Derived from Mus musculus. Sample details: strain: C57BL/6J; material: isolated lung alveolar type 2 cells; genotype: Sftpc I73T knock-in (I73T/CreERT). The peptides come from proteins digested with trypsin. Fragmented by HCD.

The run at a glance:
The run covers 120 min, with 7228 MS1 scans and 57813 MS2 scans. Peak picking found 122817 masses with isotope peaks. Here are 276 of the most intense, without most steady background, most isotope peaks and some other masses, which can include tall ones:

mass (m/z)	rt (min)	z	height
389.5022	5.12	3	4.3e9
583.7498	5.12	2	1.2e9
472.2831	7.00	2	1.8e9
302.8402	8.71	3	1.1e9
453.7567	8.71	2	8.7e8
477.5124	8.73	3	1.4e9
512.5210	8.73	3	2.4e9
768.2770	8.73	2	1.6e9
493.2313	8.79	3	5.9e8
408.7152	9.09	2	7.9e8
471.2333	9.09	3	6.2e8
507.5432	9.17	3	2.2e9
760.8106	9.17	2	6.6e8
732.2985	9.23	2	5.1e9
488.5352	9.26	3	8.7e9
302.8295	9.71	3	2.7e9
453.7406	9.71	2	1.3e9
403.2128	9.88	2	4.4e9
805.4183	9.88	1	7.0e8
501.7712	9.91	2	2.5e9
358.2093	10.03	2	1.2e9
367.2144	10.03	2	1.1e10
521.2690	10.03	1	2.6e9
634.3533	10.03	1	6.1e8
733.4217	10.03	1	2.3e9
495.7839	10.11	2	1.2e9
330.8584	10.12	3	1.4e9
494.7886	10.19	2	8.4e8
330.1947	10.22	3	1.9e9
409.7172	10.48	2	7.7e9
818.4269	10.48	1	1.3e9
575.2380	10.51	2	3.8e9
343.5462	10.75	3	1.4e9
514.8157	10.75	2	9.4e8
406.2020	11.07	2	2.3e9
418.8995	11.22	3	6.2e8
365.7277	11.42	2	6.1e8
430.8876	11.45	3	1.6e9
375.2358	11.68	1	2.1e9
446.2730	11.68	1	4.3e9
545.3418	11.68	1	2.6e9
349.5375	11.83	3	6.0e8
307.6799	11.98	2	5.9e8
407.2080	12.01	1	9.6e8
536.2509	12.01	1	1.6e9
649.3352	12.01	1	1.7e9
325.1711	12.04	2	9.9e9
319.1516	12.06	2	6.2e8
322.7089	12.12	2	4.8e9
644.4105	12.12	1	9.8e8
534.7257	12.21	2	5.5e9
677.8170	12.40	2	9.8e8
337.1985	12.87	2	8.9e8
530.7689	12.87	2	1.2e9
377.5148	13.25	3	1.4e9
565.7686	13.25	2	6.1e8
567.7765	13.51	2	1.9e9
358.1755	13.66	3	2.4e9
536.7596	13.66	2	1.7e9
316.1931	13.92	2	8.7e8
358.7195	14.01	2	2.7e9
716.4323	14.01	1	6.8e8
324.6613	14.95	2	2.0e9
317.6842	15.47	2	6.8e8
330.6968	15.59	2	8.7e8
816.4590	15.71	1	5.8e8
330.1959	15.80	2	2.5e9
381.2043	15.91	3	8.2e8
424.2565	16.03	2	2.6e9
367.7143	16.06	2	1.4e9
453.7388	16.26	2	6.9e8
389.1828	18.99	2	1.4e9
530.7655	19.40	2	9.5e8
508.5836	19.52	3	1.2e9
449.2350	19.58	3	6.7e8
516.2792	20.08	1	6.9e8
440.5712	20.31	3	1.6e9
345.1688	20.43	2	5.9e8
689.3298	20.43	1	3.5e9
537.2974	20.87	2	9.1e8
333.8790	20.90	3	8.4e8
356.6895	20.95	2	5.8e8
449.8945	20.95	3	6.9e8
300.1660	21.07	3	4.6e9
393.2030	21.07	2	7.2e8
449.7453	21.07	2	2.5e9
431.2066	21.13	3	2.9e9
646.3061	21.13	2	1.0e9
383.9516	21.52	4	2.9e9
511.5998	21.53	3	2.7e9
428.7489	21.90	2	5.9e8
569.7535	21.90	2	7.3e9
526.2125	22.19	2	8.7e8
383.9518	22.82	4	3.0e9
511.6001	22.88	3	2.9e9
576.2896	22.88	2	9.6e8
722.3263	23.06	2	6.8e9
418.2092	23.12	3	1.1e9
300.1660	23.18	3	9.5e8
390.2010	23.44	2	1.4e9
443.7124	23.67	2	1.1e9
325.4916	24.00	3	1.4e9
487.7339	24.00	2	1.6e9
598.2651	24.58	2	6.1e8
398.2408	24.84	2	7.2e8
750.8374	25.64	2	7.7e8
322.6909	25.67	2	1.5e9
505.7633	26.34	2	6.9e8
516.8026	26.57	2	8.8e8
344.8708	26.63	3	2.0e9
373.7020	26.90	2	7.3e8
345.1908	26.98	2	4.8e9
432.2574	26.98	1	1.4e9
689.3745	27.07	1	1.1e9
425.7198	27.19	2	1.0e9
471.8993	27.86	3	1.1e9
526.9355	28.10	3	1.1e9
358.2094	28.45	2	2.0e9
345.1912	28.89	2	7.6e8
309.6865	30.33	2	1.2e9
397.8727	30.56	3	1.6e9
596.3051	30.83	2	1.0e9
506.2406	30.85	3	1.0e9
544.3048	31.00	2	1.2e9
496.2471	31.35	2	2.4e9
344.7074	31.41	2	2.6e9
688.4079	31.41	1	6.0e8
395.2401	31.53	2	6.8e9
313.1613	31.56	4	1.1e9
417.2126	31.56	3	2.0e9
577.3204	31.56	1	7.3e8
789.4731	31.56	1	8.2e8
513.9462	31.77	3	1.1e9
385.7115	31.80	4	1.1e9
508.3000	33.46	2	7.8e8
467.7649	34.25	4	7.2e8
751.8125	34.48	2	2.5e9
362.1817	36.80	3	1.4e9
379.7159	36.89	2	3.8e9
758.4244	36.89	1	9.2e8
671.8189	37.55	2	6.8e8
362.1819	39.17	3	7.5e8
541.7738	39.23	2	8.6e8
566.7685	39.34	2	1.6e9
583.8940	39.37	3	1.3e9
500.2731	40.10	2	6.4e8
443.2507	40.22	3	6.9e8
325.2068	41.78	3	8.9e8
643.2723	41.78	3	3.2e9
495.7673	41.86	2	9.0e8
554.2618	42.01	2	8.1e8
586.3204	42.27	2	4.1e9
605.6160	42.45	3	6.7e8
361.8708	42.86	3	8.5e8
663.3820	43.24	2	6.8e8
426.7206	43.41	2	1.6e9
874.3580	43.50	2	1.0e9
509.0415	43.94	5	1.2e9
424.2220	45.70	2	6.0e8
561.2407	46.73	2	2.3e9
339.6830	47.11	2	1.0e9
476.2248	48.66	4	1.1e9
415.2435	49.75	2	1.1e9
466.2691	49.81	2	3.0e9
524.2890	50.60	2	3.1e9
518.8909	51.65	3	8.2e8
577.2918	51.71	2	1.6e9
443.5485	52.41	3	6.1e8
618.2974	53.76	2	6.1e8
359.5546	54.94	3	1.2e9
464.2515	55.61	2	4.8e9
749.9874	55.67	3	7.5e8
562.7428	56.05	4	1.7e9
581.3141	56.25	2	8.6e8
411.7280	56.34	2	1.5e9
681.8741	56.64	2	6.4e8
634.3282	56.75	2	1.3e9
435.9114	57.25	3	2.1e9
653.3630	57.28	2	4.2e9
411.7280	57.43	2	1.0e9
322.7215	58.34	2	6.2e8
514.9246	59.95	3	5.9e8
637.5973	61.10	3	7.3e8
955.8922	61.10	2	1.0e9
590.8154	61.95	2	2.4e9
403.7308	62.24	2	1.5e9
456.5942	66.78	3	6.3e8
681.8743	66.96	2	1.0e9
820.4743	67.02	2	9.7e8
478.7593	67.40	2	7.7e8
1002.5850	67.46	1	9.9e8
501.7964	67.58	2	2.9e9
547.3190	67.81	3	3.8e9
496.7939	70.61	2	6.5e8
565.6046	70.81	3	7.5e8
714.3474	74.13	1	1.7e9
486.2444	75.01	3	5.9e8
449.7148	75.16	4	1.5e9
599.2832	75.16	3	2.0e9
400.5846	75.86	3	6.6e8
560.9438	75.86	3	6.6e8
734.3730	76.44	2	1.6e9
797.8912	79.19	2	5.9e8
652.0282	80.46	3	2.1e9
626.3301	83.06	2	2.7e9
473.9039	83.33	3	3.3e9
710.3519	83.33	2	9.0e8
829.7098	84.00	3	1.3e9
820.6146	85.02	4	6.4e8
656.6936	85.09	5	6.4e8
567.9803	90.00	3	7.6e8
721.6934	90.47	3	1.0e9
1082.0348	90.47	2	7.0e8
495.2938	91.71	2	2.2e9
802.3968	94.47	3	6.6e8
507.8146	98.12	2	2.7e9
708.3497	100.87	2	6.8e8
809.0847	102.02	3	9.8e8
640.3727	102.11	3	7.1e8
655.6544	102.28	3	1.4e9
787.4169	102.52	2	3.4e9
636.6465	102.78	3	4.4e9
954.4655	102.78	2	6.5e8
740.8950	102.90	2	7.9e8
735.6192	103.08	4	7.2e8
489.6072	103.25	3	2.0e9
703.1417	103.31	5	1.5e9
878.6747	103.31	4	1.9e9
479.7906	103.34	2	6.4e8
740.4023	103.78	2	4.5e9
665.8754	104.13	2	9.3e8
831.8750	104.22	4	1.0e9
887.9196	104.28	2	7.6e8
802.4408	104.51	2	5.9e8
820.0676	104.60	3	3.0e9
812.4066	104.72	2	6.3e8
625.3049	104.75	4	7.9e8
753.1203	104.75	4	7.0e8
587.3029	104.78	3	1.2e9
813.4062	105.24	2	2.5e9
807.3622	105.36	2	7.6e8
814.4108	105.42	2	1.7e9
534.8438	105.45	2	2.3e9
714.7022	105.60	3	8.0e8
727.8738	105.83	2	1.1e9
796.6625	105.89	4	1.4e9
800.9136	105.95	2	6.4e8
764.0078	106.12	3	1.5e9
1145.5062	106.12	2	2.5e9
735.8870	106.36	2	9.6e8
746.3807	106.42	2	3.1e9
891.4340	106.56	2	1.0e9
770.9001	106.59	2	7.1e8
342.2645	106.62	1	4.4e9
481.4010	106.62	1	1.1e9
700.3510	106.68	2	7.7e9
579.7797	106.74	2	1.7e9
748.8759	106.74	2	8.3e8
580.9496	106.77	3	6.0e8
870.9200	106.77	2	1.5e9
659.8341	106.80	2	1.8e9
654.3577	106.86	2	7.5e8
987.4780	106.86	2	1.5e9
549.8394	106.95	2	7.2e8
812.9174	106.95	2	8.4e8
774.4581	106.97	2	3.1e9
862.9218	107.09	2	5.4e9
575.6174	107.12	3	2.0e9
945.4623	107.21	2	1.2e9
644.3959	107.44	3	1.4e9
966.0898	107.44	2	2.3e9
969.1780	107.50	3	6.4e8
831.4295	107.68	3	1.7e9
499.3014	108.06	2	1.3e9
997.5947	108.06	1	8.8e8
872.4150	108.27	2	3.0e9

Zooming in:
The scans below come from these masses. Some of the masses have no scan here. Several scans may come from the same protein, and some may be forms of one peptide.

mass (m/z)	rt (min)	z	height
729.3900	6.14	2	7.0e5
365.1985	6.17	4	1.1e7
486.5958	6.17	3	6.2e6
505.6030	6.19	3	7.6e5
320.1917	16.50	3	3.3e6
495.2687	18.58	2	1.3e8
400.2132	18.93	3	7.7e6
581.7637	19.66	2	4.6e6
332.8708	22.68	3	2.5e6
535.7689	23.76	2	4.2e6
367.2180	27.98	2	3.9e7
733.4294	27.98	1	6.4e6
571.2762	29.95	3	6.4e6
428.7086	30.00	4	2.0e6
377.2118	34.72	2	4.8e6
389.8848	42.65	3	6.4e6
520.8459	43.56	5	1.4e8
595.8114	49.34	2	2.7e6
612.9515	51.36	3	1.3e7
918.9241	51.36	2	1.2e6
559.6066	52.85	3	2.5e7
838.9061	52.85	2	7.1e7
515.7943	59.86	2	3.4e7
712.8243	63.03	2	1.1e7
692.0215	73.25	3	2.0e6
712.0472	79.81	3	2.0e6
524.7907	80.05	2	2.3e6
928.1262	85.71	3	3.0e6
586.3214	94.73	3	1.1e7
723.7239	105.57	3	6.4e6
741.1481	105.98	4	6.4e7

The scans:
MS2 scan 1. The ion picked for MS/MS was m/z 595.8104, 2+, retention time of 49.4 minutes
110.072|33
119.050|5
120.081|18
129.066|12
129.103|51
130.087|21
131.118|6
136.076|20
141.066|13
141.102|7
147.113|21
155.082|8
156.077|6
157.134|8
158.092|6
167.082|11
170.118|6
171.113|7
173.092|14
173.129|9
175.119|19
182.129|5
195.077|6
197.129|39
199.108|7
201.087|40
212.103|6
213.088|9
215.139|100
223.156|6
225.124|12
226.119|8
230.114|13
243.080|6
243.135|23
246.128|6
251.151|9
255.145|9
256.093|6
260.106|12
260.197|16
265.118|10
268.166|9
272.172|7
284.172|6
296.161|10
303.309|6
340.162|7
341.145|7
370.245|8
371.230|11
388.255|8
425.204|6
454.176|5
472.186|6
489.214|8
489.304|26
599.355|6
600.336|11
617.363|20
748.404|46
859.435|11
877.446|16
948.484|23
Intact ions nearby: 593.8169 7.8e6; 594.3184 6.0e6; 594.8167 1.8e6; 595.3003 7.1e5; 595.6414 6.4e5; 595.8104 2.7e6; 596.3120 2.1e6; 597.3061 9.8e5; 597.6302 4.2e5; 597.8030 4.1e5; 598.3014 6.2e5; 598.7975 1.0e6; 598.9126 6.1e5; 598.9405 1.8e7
Top candidate: ELAEMQTQLK, secure, 99%
Peaks accounted for: 129.10 (y1-H2O+) | 130.09 (y1-NH3+) | 147.11 (y1+) | 173.09 (internal-AE-CO) | 201.09 (internal-AE) | 212.10 (internal-QT-H2O) | 215.14 (a2+) | 225.12 (b2-H2O+) | 230.11 (internal-QT) | 243.14 (b2+) | 260.11 (internal-MQ) | 260.20 (y2+) | 296.16 (b3-H2O+) | 370.25 (y3-H2O+) | 371.23 (y3-NH3+) | 388.26 (y3+) | 425.20 (b4-H2O+) | 489.21 (internal-MQTQ) | 489.30 (y4+) | 599.36 (y5-H2O+) | 600.34 (y5-NH3+) | 617.36 (y5+) | 748.40 (y6+) | 859.44 (y7-H2O+) | 877.45 (y7+) | 948.48 (y8+)

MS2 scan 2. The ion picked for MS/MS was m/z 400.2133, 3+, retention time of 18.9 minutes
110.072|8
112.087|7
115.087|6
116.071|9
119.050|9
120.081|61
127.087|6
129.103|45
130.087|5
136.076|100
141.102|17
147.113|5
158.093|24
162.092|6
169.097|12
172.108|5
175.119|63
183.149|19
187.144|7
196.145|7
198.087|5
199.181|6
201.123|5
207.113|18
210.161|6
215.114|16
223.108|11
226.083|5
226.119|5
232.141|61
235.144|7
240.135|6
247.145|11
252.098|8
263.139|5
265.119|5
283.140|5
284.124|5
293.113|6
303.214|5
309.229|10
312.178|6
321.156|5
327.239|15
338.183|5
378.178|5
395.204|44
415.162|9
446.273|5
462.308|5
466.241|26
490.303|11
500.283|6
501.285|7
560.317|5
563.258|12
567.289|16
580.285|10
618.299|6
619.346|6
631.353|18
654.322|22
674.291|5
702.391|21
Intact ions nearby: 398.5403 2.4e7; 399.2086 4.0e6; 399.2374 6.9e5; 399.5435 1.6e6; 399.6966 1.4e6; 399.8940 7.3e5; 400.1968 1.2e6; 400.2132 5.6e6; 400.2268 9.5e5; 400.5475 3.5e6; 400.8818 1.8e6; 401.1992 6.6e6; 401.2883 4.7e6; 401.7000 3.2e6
Top candidate: KVVYENAYGR, secure, 99%
Peaks accounted for: 112.09 (R-NH3 immonium) | 136.08 (Y immonium) | 158.09 (y1-NH3+) | 175.12 (y1+) | 210.16 (b2-H2O+) | 215.11 (y2-NH3+) | 232.14 (y2+) | 235.14 (internal-VY-CO) | 263.14 (internal-VY) | 265.12 (internal-YE-CO) | 293.11 (internal-YE) | 309.23 (b3-H2O+) | 327.24 (b3+) | 378.18 (y3-NH3+) | 395.20 (y3+) | 462.31 (a4+) | 466.24 (y4+) | 490.30 (b4+) | 563.26 (y5-NH3+) | 580.29 (y5+) | 619.35 (b5+)

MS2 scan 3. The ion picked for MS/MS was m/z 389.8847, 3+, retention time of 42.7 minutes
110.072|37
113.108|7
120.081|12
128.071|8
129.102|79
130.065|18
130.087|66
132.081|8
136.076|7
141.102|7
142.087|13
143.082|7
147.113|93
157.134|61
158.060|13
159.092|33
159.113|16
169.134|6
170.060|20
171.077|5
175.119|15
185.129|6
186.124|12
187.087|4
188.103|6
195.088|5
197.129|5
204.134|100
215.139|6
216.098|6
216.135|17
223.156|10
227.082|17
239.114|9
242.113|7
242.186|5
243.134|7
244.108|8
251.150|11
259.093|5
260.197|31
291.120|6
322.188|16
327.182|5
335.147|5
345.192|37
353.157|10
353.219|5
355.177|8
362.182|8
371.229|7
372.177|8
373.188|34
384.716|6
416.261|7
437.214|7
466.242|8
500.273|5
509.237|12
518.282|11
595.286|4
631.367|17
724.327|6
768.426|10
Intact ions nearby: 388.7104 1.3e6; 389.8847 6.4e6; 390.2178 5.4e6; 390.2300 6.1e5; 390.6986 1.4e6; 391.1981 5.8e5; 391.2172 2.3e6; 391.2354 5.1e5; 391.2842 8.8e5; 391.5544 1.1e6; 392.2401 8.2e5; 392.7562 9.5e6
Top candidate: ALNTHIEELK, secure, 99%
Peaks accounted for: 110.07 (H immonium) | 129.10 (y1-H2O+) | 130.09 (y1-NH3+) | 147.11 (y1+) | 157.13 (a2+) | 185.13 (b2+) | 242.19 (y2-H2O+) | 260.20 (y2+) | 335.15 (internal-NTH-H2O) | 353.16 (internal-NTH) | 371.23 (y3-H2O+) | 372.18 (internal-IEE) | 384.72 (y6++) | 466.24 (internal-LNTH) | 500.27 (y4-H2O+) | 509.24 (internal-HIEE) | 518.28 (y4+) | 631.37 (y5+) | 768.43 (y6+)

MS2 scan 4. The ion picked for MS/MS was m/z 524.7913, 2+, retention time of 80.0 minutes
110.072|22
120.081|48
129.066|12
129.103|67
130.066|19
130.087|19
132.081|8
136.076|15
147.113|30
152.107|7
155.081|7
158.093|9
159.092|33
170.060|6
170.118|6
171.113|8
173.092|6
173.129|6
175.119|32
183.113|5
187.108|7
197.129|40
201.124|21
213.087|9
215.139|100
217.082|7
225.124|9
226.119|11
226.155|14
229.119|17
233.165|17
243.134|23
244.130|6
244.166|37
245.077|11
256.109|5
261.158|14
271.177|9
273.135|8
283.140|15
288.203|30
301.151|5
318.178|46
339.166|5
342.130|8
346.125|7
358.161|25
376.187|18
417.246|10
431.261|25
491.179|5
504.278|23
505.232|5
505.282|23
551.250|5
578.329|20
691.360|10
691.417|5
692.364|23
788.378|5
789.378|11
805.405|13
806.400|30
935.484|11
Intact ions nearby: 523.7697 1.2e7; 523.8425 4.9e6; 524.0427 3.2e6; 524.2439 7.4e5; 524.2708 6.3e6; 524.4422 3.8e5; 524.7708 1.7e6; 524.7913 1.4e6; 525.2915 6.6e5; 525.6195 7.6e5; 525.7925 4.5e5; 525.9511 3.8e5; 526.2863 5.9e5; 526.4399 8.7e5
Top candidate: LEDLFIGNK, secure, 99%
Peaks accounted for: 120.08 (F immonium) | 129.10 (y1-H2O+) | 130.09 (y1-NH3+) | 147.11 (y1+) | 215.14 (a2+) | 225.12 (b2-H2O+) | 243.13 (b2+) | 244.13 (y2-NH3+) | 261.16 (y2+) | 301.15 (y3-NH3+) | 318.18 (y3+) | 358.16 (b3+) | 376.19 (internal-DLF) | 431.26 (y4+) | 505.23 (internal-EDLF) | 578.33 (y5+) | 691.42 (y6+) | 935.48 (y8+)

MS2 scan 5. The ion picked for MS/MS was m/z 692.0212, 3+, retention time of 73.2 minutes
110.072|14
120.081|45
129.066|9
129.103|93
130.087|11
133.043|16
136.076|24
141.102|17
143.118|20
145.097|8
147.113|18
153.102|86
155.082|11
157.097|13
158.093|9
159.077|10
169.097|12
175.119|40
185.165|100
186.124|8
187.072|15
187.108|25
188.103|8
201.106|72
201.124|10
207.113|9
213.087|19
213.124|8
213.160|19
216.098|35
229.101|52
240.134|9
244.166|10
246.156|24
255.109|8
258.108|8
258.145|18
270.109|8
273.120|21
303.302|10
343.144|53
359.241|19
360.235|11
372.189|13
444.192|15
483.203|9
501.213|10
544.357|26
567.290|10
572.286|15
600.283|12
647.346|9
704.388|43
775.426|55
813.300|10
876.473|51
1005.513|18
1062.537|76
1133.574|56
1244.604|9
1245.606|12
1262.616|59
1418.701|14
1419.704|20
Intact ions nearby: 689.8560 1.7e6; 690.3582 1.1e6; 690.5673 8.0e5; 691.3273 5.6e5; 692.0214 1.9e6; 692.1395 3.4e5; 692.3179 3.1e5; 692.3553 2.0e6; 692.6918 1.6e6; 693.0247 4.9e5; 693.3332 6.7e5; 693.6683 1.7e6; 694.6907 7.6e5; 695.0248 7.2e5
Top candidate: VLPMNTGVEAGETAC(cam)K(cam)LAR, probable, 90%
Peaks accounted for: 129.07 (internal-AG) | 129.10 (internal-GV-CO) | 133.04 (C(cam) immonium) | 157.10 (internal-GV) | 158.09 (y1-NH3+) | 159.08 (internal-TG) | 175.12 (y1+) | 185.17 (a2+) | 187.07 (internal-GE) | 188.10 (internal-NT-CO) | 201.11 (internal-PM-CO) | 213.16 (b2+) | 216.10 (internal-NT) | 229.10 (internal-PM) | 240.13 (internal-TGV-H2O) | 246.16 (y2+) | 255.11 (internal-NTG-H2O) | 258.11 (internal-EAG) | 258.15 (internal-TGV) | 273.12 (internal-NTG) | 343.14 (internal-PMN) | 359.24 (y3+) | 372.19 (internal-NTGV) | 444.19 (internal-PMNT) | 501.21 (internal-PMNTG) | 544.36 (y4+) | 567.29 (y10++) | 600.28 (internal-PMNTGV) | 704.39 (y5+) | 775.43 (y6+) | 876.47 (y7+) | 1005.51 (y8+) | 1062.54 (y9+) | 1133.57 (y10+) | 1244.60 (y11-H2O+) | 1245.61 (y11-H2O+ M+1) | 1262.62 (y11+) | 1418.70 (y13+) | 1419.70 (y13+ M+1)

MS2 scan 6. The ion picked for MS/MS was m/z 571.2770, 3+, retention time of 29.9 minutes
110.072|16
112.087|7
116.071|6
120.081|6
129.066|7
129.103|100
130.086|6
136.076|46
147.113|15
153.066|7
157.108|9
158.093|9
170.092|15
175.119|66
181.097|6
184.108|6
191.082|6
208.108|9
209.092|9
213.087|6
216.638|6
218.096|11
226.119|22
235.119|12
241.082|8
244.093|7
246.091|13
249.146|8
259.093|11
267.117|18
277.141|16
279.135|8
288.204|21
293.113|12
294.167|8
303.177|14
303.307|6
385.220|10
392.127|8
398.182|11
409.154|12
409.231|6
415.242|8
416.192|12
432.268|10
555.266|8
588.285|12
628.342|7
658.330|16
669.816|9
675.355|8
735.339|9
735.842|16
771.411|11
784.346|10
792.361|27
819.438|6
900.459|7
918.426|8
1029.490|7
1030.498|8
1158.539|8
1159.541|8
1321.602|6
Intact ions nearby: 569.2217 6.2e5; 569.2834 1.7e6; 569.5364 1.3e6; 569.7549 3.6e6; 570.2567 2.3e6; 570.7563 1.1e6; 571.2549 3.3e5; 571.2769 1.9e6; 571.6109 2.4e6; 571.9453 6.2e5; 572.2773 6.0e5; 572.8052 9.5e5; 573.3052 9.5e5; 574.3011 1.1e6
Top candidate: KNMYEEEINETRR, secure, 99%
Peaks accounted for: 112.09 (R-NH3 immonium) | 136.08 (Y immonium) | 157.11 (y1-H2O+) | 158.09 (y1-NH3+) | 175.12 (y1+) | 216.64 (y3++) | 226.12 (b2-NH3+) | 409.15 (internal-NMY) | 415.24 (y3-NH3+) | 432.27 (y3+) | 588.29 (y9++) | 658.33 (y5-NH3+) | 669.82 (y10++) | 675.36 (y5+) | 735.34 (y11++) | 771.41 (y6-NH3+) | 792.36 (y12++) | 900.46 (y7-NH3+) | 1029.49 (y8-NH3+) | 1030.50 (y8-NH3+ M+1) | 1158.54 (y9-NH3+) | 1159.54 (y9-NH3+ M+1) | 1321.60 (y10-NH3+)

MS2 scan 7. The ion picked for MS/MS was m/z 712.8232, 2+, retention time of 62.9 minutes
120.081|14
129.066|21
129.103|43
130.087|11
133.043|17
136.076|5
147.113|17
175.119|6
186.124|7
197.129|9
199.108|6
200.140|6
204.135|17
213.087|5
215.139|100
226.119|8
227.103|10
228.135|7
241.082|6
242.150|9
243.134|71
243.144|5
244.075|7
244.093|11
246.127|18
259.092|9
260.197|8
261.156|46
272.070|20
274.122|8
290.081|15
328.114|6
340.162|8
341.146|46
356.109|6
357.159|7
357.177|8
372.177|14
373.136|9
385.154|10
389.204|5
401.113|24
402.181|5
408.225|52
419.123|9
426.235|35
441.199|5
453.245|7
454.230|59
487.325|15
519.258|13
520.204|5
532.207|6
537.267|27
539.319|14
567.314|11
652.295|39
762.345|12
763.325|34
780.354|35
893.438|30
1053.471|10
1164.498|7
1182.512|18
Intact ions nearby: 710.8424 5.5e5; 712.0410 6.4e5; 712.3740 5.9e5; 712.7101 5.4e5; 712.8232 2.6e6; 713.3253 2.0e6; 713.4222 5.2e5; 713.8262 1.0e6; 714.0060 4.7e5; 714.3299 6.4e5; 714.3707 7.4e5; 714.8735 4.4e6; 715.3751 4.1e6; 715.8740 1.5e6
Top candidate: LEEC(cam)IQDEFGGK, secure, 99%
Peaks accounted for: 120.08 (F immonium) | 129.10 (y1-H2O+) | 130.09 (y1-NH3+) | 133.04 (C(cam) immonium) | 147.11 (y1+) | 186.12 (y2-H2O+) | 204.14 (y2+) | 215.14 (a2+) | 241.08 (internal-EE-H2O) | 242.15 (internal-IQ) | 243.13 (b2+) | 243.14 (y3-H2O+) | 244.09 (internal-QD) | 246.13 (internal-C(cam)I-CO) | 259.09 (internal-EE) | 261.16 (y3+) | 272.07 (internal-EC(cam)-H2O) | 274.12 (internal-C(cam)I) | 290.08 (internal-EC(cam)) | 357.18 (internal-IQD) | 372.18 (b3+) | 373.14 (internal-QDE) | 401.11 (internal-EEC(cam)-H2O) | 402.18 (internal-C(cam)IQ) | 408.23 (y4+) | 419.12 (internal-EEC(cam)) | 519.26 (y5-H2O+) | 520.20 (internal-QDEF) | 532.21 (b4+) | 537.27 (y5+) | 652.30 (y6+) | 762.35 (y7-H2O+) | 763.33 (y7-NH3+) | 780.35 (y7+) | 893.44 (y8+) | 1053.47 (y9+) | 1164.50 (b9+) | 1182.51 (y10+)

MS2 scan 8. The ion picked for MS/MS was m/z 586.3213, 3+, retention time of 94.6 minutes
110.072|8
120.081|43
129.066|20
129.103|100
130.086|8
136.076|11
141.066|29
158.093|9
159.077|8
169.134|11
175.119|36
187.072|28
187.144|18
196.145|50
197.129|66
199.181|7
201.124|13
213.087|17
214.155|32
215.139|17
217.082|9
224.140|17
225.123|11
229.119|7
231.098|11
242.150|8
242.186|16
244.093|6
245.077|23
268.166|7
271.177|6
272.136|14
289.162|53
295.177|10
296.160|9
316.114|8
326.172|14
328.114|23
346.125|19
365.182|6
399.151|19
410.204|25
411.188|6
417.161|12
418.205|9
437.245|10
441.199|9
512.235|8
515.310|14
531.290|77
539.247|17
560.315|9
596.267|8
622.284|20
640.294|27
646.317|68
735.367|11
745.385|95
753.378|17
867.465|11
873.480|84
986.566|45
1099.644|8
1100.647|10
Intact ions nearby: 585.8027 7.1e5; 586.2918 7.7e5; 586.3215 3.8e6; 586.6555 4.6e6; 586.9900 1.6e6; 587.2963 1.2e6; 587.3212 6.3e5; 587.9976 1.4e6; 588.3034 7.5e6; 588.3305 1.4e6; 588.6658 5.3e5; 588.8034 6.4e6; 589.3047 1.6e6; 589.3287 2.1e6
Top candidate: QLADETLLKVDLENR, secure, 99%
Peaks accounted for: 158.09 (y1-NH3+) | 159.08 (internal-AD-CO) | 175.12 (y1+) | 187.07 (internal-AD) | 187.14 (internal-TL-CO) | 197.13 (internal-TL-H2O) | 201.12 (internal-DL-CO) | 213.09 (internal-ET-H2O) | 214.16 (a2+) | 215.14 (internal-TL) | 217.08 (internal-DE-CO) | 224.14 (b2-H2O+) | 225.12 (b2-NH3+) | 229.12 (internal-DL) | 231.10 (internal-ET) | 242.15 (b2+) | 242.19 (internal-LK) | 244.09 (internal-EN) | 245.08 (internal-DE) | 272.14 (y2-NH3+) | 289.16 (y2+) | 295.18 (b3-H2O+) | 296.16 (b3-NH3+) | 316.11 (internal-ADE) | 328.11 (internal-DET-H2O) | 346.13 (internal-DET) | 410.20 (b4-H2O+) | 411.19 (b4-NH3+) | 417.16 (internal-ADET) | 418.21 (y3+) | 437.25 (y7++) | 531.29 (y4+) | 539.25 (b5-H2O+) | 640.29 (b6-H2O+) | 646.32 (y5+) | 745.39 (y6+) | 753.38 (b7-H2O+) | 873.48 (y7+) | 986.57 (y8+) | 1099.64 (y9+) | 1100.65 (y9+ M+1)

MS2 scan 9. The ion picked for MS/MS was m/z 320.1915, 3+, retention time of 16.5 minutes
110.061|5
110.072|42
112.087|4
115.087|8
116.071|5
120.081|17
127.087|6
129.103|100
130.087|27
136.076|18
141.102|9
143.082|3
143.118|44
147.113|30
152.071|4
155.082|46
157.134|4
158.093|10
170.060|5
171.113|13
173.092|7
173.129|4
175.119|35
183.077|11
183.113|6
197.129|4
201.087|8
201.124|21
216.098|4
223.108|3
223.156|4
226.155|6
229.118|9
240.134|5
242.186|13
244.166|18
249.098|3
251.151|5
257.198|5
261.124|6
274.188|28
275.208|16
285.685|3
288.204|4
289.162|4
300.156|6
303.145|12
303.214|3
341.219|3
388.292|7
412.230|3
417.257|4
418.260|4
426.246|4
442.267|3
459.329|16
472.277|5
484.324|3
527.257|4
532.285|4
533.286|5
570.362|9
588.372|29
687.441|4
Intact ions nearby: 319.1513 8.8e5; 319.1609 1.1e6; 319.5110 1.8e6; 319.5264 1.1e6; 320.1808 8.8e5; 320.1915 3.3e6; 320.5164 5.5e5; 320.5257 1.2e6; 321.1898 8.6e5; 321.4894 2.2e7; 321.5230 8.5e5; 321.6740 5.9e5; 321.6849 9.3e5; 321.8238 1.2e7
Top candidate: EAAVEALKK, secure, 99%
Peaks accounted for: 129.10 (y1-H2O+) | 130.09 (y1-NH3+) | 147.11 (y1+) | 173.09 (a2+) | 183.08 (b2-H2O+) | 201.09 (b2+) | 257.20 (y2-H2O+) | 275.21 (y2+) | 285.69 (y5-H2O++) | 300.16 (internal-AVE) | 388.29 (y3+) | 442.27 (internal-EALK) | 459.33 (y4+) | 570.36 (y5-H2O+) | 588.37 (y5+) | 687.44 (y6+)

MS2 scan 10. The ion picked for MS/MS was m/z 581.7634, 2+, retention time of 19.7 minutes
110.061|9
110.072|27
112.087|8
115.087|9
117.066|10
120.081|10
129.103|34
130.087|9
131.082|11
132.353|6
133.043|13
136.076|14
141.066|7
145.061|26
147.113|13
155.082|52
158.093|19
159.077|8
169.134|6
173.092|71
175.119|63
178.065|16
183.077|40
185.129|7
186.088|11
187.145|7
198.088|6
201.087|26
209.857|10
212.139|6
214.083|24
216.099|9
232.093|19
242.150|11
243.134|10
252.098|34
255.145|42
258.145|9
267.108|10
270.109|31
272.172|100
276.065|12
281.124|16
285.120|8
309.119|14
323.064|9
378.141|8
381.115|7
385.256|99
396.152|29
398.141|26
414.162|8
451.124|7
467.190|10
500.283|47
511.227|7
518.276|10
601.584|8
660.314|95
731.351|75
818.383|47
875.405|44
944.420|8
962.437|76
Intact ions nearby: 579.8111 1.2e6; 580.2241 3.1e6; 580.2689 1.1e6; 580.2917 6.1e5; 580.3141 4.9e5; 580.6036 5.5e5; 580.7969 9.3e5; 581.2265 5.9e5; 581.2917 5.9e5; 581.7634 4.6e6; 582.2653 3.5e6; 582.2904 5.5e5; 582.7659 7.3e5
Top candidate: EASGSAC(cam)DLPR, secure, 99%
Peaks accounted for: 112.09 (R-NH3 immonium) | 117.07 (internal-SG-CO) | 131.08 (internal-AS-CO) | 133.04 (C(cam) immonium) | 141.07 (internal-AS-H2O) | 145.06 (internal-SG) | 158.09 (y1-NH3+) | 159.08 (internal-AS) | 173.09 (a2+) | 175.12 (y1+) | 183.08 (b2-H2O+) | 198.09 (internal-ASG-H2O) | 201.09 (b2+) | 214.08 (internal-SGS-H2O) | 216.10 (internal-ASG) | 232.09 (internal-SGS) | 255.15 (y2-NH3+) | 270.11 (b3-H2O+) | 272.17 (y2+) | 276.07 (internal-C(cam)D) | 385.26 (y3+) | 414.16 (b5-H2O+) | 500.28 (y4+) | 660.31 (y5+) | 731.35 (y6+) | 818.38 (y7+) | 875.41 (y8+) | 944.42 (y9-H2O+) | 962.44 (y9+)

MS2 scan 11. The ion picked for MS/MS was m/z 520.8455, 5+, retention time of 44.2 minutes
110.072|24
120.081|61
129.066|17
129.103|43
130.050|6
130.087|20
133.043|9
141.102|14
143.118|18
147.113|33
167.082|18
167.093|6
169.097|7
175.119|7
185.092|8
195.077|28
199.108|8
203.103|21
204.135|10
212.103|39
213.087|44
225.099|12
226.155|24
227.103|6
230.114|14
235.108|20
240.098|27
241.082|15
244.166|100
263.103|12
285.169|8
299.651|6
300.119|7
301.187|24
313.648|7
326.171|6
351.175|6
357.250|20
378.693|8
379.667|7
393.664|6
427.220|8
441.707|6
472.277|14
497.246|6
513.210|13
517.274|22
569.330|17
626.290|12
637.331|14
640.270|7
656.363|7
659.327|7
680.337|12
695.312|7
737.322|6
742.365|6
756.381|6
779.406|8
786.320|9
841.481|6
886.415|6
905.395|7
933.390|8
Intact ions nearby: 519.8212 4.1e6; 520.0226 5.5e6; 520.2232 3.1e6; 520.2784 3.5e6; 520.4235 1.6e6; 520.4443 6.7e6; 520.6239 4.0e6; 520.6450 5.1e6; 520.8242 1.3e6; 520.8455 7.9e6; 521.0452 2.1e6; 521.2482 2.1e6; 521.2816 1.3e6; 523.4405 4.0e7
Top candidate: no confident match

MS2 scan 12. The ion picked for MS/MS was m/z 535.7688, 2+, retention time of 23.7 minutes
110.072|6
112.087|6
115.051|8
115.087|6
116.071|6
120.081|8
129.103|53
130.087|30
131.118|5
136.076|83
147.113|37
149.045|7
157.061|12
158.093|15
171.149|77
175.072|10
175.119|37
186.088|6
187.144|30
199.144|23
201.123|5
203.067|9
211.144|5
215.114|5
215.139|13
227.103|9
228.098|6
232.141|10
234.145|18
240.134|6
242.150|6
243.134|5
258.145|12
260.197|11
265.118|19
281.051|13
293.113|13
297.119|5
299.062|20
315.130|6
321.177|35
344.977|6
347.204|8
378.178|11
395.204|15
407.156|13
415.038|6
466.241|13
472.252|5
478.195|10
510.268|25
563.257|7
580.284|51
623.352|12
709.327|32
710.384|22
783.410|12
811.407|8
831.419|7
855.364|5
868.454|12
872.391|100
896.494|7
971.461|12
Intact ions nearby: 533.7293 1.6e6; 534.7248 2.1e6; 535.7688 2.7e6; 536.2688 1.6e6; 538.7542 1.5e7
Against scan 2, this peptide measures about 128.10 Da lighter. The peaks in common include scan 2's y1+, y2+, y3+, y4+ and y5+. Shifted by that mass: that scan's b3+ to 199.14 (b2+ here).
Top candidate: VVYENAYGR, secure, 99%
Peaks accounted for: 112.09 (R-NH3 immonium) | 136.08 (Y immonium) | 158.09 (y1-NH3+) | 171.15 (a2+) | 175.12 (y1+) | 186.09 (internal-NA) | 199.14 (b2+) | 215.11 (y2-NH3+) | 232.14 (y2+) | 265.12 (internal-YE-CO) | 293.11 (internal-YE) | 297.12 (internal-ENA-H2O) | 315.13 (internal-ENA) | 378.18 (y3-NH3+) | 395.20 (y3+) | 407.16 (internal-YEN) | 466.24 (y4+) | 478.20 (internal-YENA) | 563.26 (y5-NH3+) | 580.28 (y5+) | 709.33 (y6+) | 855.36 (y7-NH3+) | 872.39 (y7+) | 971.46 (y8+)

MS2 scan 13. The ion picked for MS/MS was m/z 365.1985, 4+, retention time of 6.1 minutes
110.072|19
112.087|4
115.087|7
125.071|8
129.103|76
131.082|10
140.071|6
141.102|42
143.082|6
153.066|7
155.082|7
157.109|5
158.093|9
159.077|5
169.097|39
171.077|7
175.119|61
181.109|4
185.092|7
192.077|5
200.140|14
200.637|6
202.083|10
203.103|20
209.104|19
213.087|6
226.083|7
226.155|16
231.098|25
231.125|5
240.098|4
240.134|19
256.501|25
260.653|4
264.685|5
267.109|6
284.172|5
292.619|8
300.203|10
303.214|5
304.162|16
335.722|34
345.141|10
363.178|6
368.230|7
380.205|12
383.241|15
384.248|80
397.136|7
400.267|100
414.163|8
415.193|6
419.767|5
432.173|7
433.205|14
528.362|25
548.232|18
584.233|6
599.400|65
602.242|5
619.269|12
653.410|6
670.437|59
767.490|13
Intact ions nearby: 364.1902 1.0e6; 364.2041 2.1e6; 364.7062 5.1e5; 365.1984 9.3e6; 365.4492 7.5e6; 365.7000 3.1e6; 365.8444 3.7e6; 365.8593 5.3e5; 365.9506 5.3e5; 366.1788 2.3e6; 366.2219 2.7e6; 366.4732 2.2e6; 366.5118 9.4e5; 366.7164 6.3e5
Top candidate: TENSTSAPAAKPKR, secure, 99%
Peaks accounted for: 112.09 (R-NH3 immonium) | 115.09 (internal-AA-CO) | 131.08 (internal-SA-CO) | 141.10 (internal-AP-CO) | 143.08 (internal-AA) | 157.11 (y1-H2O+) | 158.09 (y1-NH3+) | 159.08 (internal-SA) | 169.10 (internal-AP) | 175.12 (y1+) | 200.14 (internal-AK) | 200.64 (y3++) | 202.08 (internal-NS) | 203.10 (a2+) | 213.09 (b2-H2O+) | 226.16 (internal-KP) | 231.10 (b2+) | 240.13 (internal-APA) | 256.50 (y7+++) | 264.69 (y4++) | 300.20 (y5++) | 303.21 (y2+) | 335.72 (y6++) | 345.14 (b3+) | 368.23 (internal-PAAK) | 383.24 (y3-NH3+) | 384.25 (y7++) | 400.27 (y3+) | 414.16 (b4-H2O+) | 419.77 (y8++) | 432.17 (b4+) | 528.36 (y4+) | 599.40 (y5+) | 602.24 (b6-H2O+) | 653.41 (y6-NH3+) | 670.44 (y6+) | 767.49 (y7+)
Likely also present: KHGGPADEER, 3+, precursor 365.84. Ions: 304.16 (y2+) | 380.21 (b4+) | 433.21 (y3+) | 548.23 (y4+) | 619.27 (y5+)

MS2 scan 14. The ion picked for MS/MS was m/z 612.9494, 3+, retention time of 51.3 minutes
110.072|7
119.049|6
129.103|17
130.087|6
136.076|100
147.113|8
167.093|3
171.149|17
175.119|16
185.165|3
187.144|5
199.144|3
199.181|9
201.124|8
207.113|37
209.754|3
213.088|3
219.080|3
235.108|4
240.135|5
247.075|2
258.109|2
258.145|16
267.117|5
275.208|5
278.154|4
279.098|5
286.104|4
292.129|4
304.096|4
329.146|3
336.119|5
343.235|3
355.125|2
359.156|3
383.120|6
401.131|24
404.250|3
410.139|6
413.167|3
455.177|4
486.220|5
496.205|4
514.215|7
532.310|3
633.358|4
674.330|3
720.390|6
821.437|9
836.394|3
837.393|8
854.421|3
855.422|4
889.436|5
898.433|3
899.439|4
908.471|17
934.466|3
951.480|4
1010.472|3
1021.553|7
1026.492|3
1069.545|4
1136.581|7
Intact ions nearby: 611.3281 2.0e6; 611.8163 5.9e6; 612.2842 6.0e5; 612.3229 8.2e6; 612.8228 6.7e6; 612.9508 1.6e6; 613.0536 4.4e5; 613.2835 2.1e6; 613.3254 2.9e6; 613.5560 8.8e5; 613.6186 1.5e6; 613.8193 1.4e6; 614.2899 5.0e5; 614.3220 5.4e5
Top candidate: AYGDMYDLSTSTQEKK, secure, 99%
Peaks accounted for: 129.10 (y1-H2O+) | 130.09 (y1-NH3+) | 136.08 (Y immonium) | 147.11 (y1+) | 201.12 (internal-LS) | 207.11 (a2+) | 219.08 (internal-DM-CO) | 235.11 (b2+) | 247.08 (internal-DM) | 258.11 (internal-QE) | 258.15 (y4-NH3++) | 275.21 (y2+) | 279.10 (internal-YD) | 292.13 (b3+) | 304.10 (internal-GDM) | 336.12 (internal-YGD) | 359.16 (internal-TQE) | 404.25 (y3+) | 410.14 (internal-DMY) | 532.31 (y4+) | 633.36 (y5+) | 720.39 (y6+) | 821.44 (y7+) | 908.47 (y8+) | 1021.55 (y9+) | 1136.58 (y10+)

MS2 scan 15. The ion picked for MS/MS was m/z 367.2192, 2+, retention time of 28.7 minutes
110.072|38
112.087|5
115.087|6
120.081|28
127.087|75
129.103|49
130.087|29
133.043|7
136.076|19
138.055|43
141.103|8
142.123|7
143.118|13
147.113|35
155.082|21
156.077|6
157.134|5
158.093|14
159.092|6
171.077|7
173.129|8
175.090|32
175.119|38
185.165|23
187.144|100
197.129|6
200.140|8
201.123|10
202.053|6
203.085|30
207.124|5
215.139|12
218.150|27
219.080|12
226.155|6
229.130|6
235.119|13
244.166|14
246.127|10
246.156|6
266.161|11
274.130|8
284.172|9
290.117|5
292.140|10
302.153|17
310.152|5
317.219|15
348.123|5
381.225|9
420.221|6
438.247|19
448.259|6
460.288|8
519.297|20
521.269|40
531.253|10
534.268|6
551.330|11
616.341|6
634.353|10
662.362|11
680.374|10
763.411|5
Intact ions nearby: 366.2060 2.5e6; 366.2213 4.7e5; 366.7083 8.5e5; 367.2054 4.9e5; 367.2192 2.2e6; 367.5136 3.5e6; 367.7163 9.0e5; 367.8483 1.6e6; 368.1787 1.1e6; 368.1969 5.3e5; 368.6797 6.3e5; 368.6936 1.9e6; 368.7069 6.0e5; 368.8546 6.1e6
Top candidate: TLAMVAK, secure, 99%
Peaks accounted for: 129.10 (y1-H2O+) | 130.09 (y1-NH3+) | 147.11 (y1+) | 187.14 (a2+) | 197.13 (b2-H2O+) | 200.14 (y2-H2O+) | 201.12 (y2-NH3+) | 215.14 (b2+) | 218.15 (y2+) | 302.15 (internal-AMV) | 317.22 (y3+) | 448.26 (y4+) | 519.30 (y5+)
Likely also present: AMAM(ox)ELGPHK, 3+, precursor 367.51. Ions: 203.09 (b2+) | 284.17 (y2+) | 381.23 (y3+) | 438.25 (y4+) | 551.33 (y5+) | 680.37 (y6+)

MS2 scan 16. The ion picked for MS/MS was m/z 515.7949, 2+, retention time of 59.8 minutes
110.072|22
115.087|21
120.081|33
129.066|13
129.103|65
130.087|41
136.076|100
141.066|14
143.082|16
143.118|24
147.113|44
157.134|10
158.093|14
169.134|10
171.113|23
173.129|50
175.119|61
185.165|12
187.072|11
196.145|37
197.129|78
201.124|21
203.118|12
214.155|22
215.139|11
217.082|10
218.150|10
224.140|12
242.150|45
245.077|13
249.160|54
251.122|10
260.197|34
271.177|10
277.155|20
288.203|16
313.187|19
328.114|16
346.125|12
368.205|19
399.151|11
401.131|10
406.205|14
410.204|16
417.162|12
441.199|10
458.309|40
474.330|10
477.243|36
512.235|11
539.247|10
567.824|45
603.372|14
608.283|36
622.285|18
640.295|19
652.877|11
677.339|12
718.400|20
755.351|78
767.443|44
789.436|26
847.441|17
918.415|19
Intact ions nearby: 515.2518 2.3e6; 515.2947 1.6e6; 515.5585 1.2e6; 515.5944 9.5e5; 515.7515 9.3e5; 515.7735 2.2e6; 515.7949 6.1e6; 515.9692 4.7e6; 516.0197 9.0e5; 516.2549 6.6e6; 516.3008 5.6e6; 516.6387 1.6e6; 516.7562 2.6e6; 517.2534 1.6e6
Relative to scan 8, the neutral mass is about 726.37 Da lighter. Shared peaks include scan 8's b2+. Shifted by that mass: scan 8's y7+ to 147.11 (y1+ here), y8+ to 260.20 (y2+ here).
Top candidate: QLADETLLK, secure, 99%
Peaks accounted for: 129.10 (y1-H2O+) | 130.09 (y1-NH3+) | 147.11 (y1+) | 214.16 (a2+) | 224.14 (b2-H2O+) | 242.15 (b2+) | 260.20 (y2+) | 313.19 (b3+) | 328.11 (internal-DET-H2O) | 346.13 (internal-DET) | 410.20 (b4-H2O+) | 417.16 (internal-ADET) | 474.33 (y4+) | 539.25 (b5-H2O+) | 603.37 (y5+) | 640.30 (b6-H2O+) | 718.40 (y6+) | 789.44 (y7+)
Likely also present: IYFMAGSSR, 2+, precursor 516.26. Ions: 175.12 (y1+) | 277.16 (b2+) | 406.21 (y4+) | 477.24 (y5+) | 608.28 (y6+) | 755.35 (y7+) | 918.42 (y8+)

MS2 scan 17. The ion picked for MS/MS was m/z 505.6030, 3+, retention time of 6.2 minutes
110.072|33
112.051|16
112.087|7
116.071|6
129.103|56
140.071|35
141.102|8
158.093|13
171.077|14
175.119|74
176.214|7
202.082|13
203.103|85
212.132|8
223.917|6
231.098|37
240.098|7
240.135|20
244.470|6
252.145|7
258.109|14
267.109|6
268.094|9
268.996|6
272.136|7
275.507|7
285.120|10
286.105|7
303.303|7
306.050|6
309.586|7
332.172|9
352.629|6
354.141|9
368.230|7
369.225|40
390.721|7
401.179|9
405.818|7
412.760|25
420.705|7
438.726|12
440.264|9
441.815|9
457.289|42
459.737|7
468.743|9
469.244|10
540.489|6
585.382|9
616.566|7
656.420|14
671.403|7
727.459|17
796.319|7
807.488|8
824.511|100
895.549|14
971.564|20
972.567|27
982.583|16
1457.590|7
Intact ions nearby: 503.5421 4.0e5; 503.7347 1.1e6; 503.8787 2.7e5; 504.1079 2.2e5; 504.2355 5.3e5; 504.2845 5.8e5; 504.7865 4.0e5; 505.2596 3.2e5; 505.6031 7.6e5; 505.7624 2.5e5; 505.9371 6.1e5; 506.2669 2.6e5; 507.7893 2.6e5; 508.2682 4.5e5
Relative to scan 13, the neutral mass is about 57.02 Da heavier. Recurring here: that scan's b2+ and y1+. Shifted by that mass: that scan's y3+ to 457.29, y4+ to 585.38, y5+ to 656.42, y6+ to 727.46, y7+ to 824.51.
Top candidate: TENSTSAPAAKPK(cam)R, favoured, 75%; else none of these, outside chance, 25%
Peaks accounted for: 112.09 (R-NH3 immonium) | 158.09 (y1-NH3+) | 175.12 (y1+) | 202.08 (internal-NS) | 203.10 (a2+) | 231.10 (b2+) | 240.14 (internal-APA) | 368.23 (internal-PAAK) | 412.76 (y7++) | 440.26 (y3-NH3+) | 457.29 (y3+) | 585.38 (y4+) | 656.42 (y5+) | 727.46 (y6+) | 807.49 (y7-NH3+) | 824.51 (y7+) | 895.55 (y8+) | 982.58 (y9+)

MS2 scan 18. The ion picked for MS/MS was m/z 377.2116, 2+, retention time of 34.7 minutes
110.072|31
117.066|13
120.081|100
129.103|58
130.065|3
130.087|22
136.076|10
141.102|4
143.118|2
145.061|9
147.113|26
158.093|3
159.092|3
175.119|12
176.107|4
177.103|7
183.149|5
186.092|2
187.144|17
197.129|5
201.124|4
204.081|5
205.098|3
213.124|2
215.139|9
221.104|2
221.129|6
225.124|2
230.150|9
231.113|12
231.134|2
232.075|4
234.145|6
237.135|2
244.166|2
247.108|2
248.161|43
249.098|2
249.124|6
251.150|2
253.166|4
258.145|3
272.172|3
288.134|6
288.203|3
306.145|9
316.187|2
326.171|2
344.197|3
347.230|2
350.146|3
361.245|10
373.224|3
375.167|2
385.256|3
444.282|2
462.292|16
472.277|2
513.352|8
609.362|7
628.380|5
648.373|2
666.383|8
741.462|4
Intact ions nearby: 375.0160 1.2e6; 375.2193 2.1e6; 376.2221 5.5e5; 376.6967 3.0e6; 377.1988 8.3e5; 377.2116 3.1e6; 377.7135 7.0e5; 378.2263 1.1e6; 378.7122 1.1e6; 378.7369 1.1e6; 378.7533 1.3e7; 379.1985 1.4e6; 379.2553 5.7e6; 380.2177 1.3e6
Top candidate: SGFTITK, secure, 99%
Peaks accounted for: 117.07 (a2+) | 120.08 (F immonium) | 129.10 (y1-H2O+) | 130.09 (y1-NH3+) | 145.06 (b2+) | 147.11 (y1+) | 177.10 (internal-GF-CO) | 187.14 (internal-TI-CO) | 197.13 (internal-TI-H2O) | 205.10 (internal-GF) | 215.14 (internal-TI) | 221.13 (internal-FT-CO) | 230.15 (y2-H2O+) | 231.11 (internal-FT-H2O) | 231.13 (y2-NH3+) | 248.16 (y2+) | 249.12 (internal-FT) | 288.13 (internal-GFT-H2O) | 306.15 (internal-GFT) | 316.19 (internal-TIT) | 361.25 (y3+) | 375.17 (b4-H2O+) | 444.28 (y4-H2O+) | 462.29 (y4+) | 609.36 (y5+) | 648.37 (y6-H2O+) | 666.38 (y6+)

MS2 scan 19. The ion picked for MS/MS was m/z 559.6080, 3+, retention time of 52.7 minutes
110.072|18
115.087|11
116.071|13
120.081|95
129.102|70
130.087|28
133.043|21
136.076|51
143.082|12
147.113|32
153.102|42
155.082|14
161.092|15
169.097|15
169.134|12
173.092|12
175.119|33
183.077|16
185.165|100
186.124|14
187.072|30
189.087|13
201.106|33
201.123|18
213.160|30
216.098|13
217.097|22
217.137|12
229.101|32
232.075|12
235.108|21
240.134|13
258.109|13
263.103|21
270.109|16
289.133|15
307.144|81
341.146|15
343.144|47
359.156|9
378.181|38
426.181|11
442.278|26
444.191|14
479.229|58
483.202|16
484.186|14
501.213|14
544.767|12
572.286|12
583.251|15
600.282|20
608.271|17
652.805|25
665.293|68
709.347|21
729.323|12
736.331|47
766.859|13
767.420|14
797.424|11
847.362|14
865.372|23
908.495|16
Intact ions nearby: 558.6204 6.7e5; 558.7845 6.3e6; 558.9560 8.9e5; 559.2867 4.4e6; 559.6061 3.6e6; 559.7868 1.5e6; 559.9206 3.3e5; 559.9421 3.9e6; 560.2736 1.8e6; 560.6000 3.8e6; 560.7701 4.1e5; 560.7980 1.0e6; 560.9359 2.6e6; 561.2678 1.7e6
Against scan 5, the neutral mass is about 397.24 Da lighter. The peaks in common include scan 5's b2+. Moved by the same mass: scan 5's y4+ to 147.11 (y1+ here), y5+ to 307.14 (y2+ here), y6+ to 378.18 (y3+ here), y7+ to 479.23 (y4+ here), y8+ to 608.27 (y5+ here).
Top candidate: VLPMNTGVEAGETAC(cam)K, secure, 99%
Peaks accounted for: 129.10 (y1-H2O+) | 130.09 (y1-NH3+) | 133.04 (C(cam) immonium) | 147.11 (y1+) | 185.17 (a2+) | 213.16 (b2+) | 258.11 (internal-EAG) | 289.13 (y2-H2O+) | 307.14 (y2+) | 343.14 (internal-PMN) | 359.16 (internal-AGET) | 378.18 (y3+) | 444.19 (internal-PMNT) | 479.23 (y4+) | 501.21 (internal-PMNTG) | 600.28 (internal-PMNTGV) | 608.27 (y5+) | 665.29 (y6+) | 736.33 (y7+) | 847.36 (y8-H2O+) | 865.37 (y8+)

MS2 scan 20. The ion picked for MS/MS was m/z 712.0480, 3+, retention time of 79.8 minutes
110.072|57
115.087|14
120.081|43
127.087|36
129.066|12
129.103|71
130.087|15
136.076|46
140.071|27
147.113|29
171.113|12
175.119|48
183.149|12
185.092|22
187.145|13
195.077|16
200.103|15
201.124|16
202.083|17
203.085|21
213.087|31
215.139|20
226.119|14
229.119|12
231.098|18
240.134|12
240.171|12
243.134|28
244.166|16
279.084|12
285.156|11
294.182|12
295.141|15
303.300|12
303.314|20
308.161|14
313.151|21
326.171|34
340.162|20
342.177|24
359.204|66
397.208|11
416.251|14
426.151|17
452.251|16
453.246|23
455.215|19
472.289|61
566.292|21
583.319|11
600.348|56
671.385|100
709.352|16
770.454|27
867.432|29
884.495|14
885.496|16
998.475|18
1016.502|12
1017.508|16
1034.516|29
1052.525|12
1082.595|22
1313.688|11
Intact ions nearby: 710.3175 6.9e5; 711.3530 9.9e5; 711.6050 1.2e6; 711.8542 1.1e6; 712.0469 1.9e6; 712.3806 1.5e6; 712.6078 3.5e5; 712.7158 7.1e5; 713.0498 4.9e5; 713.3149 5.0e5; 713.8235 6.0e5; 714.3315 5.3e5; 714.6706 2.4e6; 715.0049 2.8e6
Top candidate: ETIELVHTEPTNVAQLPSR, secure, 99%
Peaks accounted for: 110.07 (H immonium) | 171.11 (internal-VA) | 175.12 (y1+) | 185.09 (internal-PS) | 187.15 (internal-TI-CO) | 200.10 (internal-AQ) | 213.09 (b2-H2O+) | 215.14 (internal-TI) | 231.10 (b2+) | 243.13 (internal-IE) | 285.16 (internal-NVA) | 295.14 (internal-PTN-H2O) | 313.15 (internal-PTN) | 326.17 (b3-H2O+) | 342.18 (y3-NH3+) | 359.20 (y3+) | 453.25 (b8-H2O++) | 455.22 (b4-H2O+) | 472.29 (y4+) | 566.29 (b10-H2O++) | 583.32 (y5-NH3+) | 600.35 (y5+) | 671.39 (y6+) | 770.45 (y7+) | 884.50 (y8+) | 885.50 (y8+ M+1) | 1034.52 (b9-H2O+) | 1052.53 (b9+) | 1082.60 (y10+)

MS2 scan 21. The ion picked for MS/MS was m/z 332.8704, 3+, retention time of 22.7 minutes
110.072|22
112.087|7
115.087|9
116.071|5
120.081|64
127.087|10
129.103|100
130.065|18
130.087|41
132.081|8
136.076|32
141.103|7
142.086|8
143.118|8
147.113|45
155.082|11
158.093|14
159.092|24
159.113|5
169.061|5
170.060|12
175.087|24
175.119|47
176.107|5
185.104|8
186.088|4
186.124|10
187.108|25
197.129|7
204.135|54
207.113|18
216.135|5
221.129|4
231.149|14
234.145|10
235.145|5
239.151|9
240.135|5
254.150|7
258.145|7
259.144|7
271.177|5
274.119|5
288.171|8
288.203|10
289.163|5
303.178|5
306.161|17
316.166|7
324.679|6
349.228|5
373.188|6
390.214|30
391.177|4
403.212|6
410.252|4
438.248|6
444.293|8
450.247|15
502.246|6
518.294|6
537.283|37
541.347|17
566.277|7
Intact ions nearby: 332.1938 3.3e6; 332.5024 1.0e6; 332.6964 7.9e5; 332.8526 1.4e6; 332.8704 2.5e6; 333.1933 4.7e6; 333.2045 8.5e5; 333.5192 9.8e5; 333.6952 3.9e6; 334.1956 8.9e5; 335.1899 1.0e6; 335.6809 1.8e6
Top candidate: EAVRPGVLR, probable, 85%; else none of these, outside chance, 15%
Peaks accounted for: 112.09 (R-NH3 immonium) | 158.09 (y1-NH3+) | 175.12 (y1+) | 271.18 (y5++) | 288.20 (y2+) | 349.23 (y6++) | 438.25 (b4-H2O+) | 444.29 (y4+) | 541.35 (y5+)

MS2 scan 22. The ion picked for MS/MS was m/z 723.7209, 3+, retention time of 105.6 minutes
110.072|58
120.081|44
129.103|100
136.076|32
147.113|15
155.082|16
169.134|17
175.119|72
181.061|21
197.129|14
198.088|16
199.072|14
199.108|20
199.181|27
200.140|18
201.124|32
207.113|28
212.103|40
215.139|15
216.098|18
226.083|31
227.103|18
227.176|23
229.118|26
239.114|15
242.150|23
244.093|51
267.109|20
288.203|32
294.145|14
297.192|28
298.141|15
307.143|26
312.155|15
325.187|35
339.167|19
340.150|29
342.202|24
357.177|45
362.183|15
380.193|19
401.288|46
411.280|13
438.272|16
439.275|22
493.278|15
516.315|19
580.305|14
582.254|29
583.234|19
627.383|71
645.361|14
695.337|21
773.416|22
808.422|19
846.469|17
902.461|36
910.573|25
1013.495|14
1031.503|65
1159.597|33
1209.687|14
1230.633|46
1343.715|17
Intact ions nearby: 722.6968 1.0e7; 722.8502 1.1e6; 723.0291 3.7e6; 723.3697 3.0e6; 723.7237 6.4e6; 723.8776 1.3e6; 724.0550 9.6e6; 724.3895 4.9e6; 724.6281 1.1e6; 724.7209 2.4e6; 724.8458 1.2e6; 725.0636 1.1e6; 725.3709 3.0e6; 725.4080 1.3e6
Top candidate: QDLQDLLIAKEEQEDLLR, secure, 99%
Peaks accounted for: 175.12 (y1+) | 199.18 (internal-LL-CO) | 200.14 (internal-AK) | 201.12 (internal-DL-CO) | 216.10 (a2+) | 226.08 (b2-H2O+) | 227.18 (internal-LL) | 229.12 (internal-DL) | 242.15 (internal-LQ) | 244.09 (b2+) | 288.20 (y2+) | 339.17 (b3-H2O+) | 340.15 (b3-NH3+) | 342.20 (internal-DLL) | 357.18 (b3+) | 401.29 (y3+) | 516.32 (y4+) | 580.31 (y9++) | 582.25 (b5-H2O+) | 583.23 (b5-NH3+) | 645.36 (y5+) | 695.34 (b6-H2O+) | 773.42 (y6+) | 808.42 (b7-H2O+) | 902.46 (y7+) | 1013.50 (y8-H2O+) | 1031.50 (y8+) | 1159.60 (y9+) | 1230.63 (y10+) | 1343.72 (y11+)

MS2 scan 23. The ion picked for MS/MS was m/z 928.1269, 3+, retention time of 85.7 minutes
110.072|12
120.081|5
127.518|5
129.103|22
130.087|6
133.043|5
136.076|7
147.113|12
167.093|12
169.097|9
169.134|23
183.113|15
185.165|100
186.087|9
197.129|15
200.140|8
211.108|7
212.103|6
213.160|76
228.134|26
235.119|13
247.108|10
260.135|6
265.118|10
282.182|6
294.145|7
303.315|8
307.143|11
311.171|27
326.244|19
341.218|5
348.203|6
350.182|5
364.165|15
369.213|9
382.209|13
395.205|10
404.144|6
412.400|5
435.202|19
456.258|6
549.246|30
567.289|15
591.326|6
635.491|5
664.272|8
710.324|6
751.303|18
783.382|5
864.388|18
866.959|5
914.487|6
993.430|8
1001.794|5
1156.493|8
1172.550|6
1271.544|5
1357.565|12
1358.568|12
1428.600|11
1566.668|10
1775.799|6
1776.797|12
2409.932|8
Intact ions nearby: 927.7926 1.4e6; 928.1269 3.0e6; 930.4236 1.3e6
Top candidate: VILNPVNAGQPLHASNYELSDNAGC(cam)K selected as M+1, uncertain, 55%; else VILN(deam)PVNAGQPLHASNYELSDNAGC(cam)K, outside chance, 15%; else VILNPVN(deam)AGQPLHASNYELSDNAGC(cam)K, outside chance, 15%; else none of these, outside chance, 15%
Peaks accounted for, assuming the first: 110.07 (H immonium) | 129.10 (y1-H2O+) | 130.09 (y1-NH3+) | 133.04 (C(cam) immonium) | 136.08 (Y immonium) | 147.11 (y1+) | 169.13 (internal-PV-CO) | 185.17 (a2+) | 186.09 (internal-NA) | 197.13 (internal-PV) | 200.14 (internal-LN-CO) | 212.10 (internal-NP) | 213.16 (b2+) | 228.13 (internal-LN) | 307.14 (y2+) | 311.17 (internal-NPV) | 326.24 (b3+) | 341.22 (internal-ILN) | 348.20 (internal-PLH) | 364.17 (y3+) | 382.21 (internal-PVNA) | 435.20 (y4+) | 549.25 (y5+) | 567.29 (internal-PVNAGQ) | 664.27 (y6+) | 751.30 (y7+) | 864.39 (y8+) | 993.43 (y9+) | 1156.49 (y10+) | 1357.57 (y12+) | 1358.57 (y12+ M+1) | 1428.60 (y13+) | 1775.80 (y16+) | 1776.80 (y16+ M+1)

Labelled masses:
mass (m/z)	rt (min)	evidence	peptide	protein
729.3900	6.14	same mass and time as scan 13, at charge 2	TENSTSAPAAKPKR	H1-0
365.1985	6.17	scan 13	TENSTSAPAAKPKR	H1-0
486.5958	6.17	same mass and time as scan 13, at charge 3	TENSTSAPAAKPKR	H1-0
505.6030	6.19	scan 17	TENSTSAPAAKPK(cam)R (uncertain)	H1-0, if the peptide is right
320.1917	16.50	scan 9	EAAVEALKK	Nqo1
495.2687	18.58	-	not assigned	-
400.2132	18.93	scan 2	KVVYENAYGR	Txnrd1
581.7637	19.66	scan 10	EASGSAC(cam)DLPR	Ado
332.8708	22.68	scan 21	EAVRPGVLR	Ado
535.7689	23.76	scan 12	VVYENAYGR	Txnrd1
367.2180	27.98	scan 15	TLAMVAK	Itpr3
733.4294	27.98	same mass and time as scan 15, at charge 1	TLAMVAK	Itpr3
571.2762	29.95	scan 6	KNMYEEEINETRR	Lmnb1
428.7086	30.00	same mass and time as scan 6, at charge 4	KNMYEEEINETRR	Lmnb1
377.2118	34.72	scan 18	SGFTITK	Nme7
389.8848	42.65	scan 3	ALNTHIEELK	Rmdn2
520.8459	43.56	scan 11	not assigned	-
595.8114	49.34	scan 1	ELAEMQTQLK	Cgnl1
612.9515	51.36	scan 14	AYGDMYDLSTSTQEKK	Rmdn2
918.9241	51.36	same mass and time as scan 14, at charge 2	AYGDMYDLSTSTQEKK	Rmdn2
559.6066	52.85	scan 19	VLPMNTGVEAGETAC(cam)K	Oat
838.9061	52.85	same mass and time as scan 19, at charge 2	VLPMNTGVEAGETAC(cam)K	Oat
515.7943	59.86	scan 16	QLADETLLK	Lmnb1
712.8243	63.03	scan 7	LEEC(cam)IQDEFGGK	Rmdn2
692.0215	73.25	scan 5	VLPMNTGVEAGETAC(cam)K(cam)LAR	Oat
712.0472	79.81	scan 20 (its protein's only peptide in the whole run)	ETIELVHTEPTNVAQLPSR	Twf2 (rests on one peptide)
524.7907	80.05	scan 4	LEDLFIGNK	Nme7
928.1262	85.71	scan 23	VILNPVNAGQPLHASNYELSDNAGC(cam)K selected as M+1 (modification uncertain)	Itpr3
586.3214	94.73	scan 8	QLADETLLKVDLENR	Lmnb1
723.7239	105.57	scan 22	QDLQDLLIAKEEQEDLLR	Cgnl1
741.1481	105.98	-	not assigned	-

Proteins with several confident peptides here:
- Scans 1 and 22: 2 peptides of Cingulin-like protein 1 (Cgnl1, Q6AW69). These scans cover residues 733-750 and 981-990 of its 1297 residues.
- Scans 2 and 12: 2 peptides of Thioredoxin reductase 1, cytoplasmic (Txnrd1, Q9JMH6). These scans cover residues 238-247 of its 613 residues.
- Scans 3, 7 and 14: 3 peptides of Regulator of microtubule dynamics protein 2 (Rmdn2, Q8BSE0). These scans cover residues 103-114, 169-178 and 223-238 of its 410 residues.
- Scans 4 and 18: 2 peptides of Nucleoside diphosphate kinase homolog 7 (Nme7, Q9QXL8). These scans cover residues 76-84 and 135-141 of its 395 residues.
- Scans 5 and 19: 2 peptides of Ornithine aminotransferase, mitochondrial (Oat, P29758). These scans cover residues 136-154 of its 439 residues.
- Scans 6, 8 and 16: 3 peptides of Lamin-B1 (Lmnb1, P14733). These scans cover residues 184-198 and 210-222 of its 588 residues.
- Scans 10 and 21: 2 peptides of 2-aminoethanethiol dioxygenase (Ado, Q6PDY2). These scans cover residues 149-157 and 219-229 of its 256 residues.
- Scans 15 and 23: 2 peptides of Inositol 1,4,5-trisphosphate-gated calcium channel ITPR3 (Itpr3, P70227). These scans cover residues 183-208 and 1528-1534 of its 2670 residues.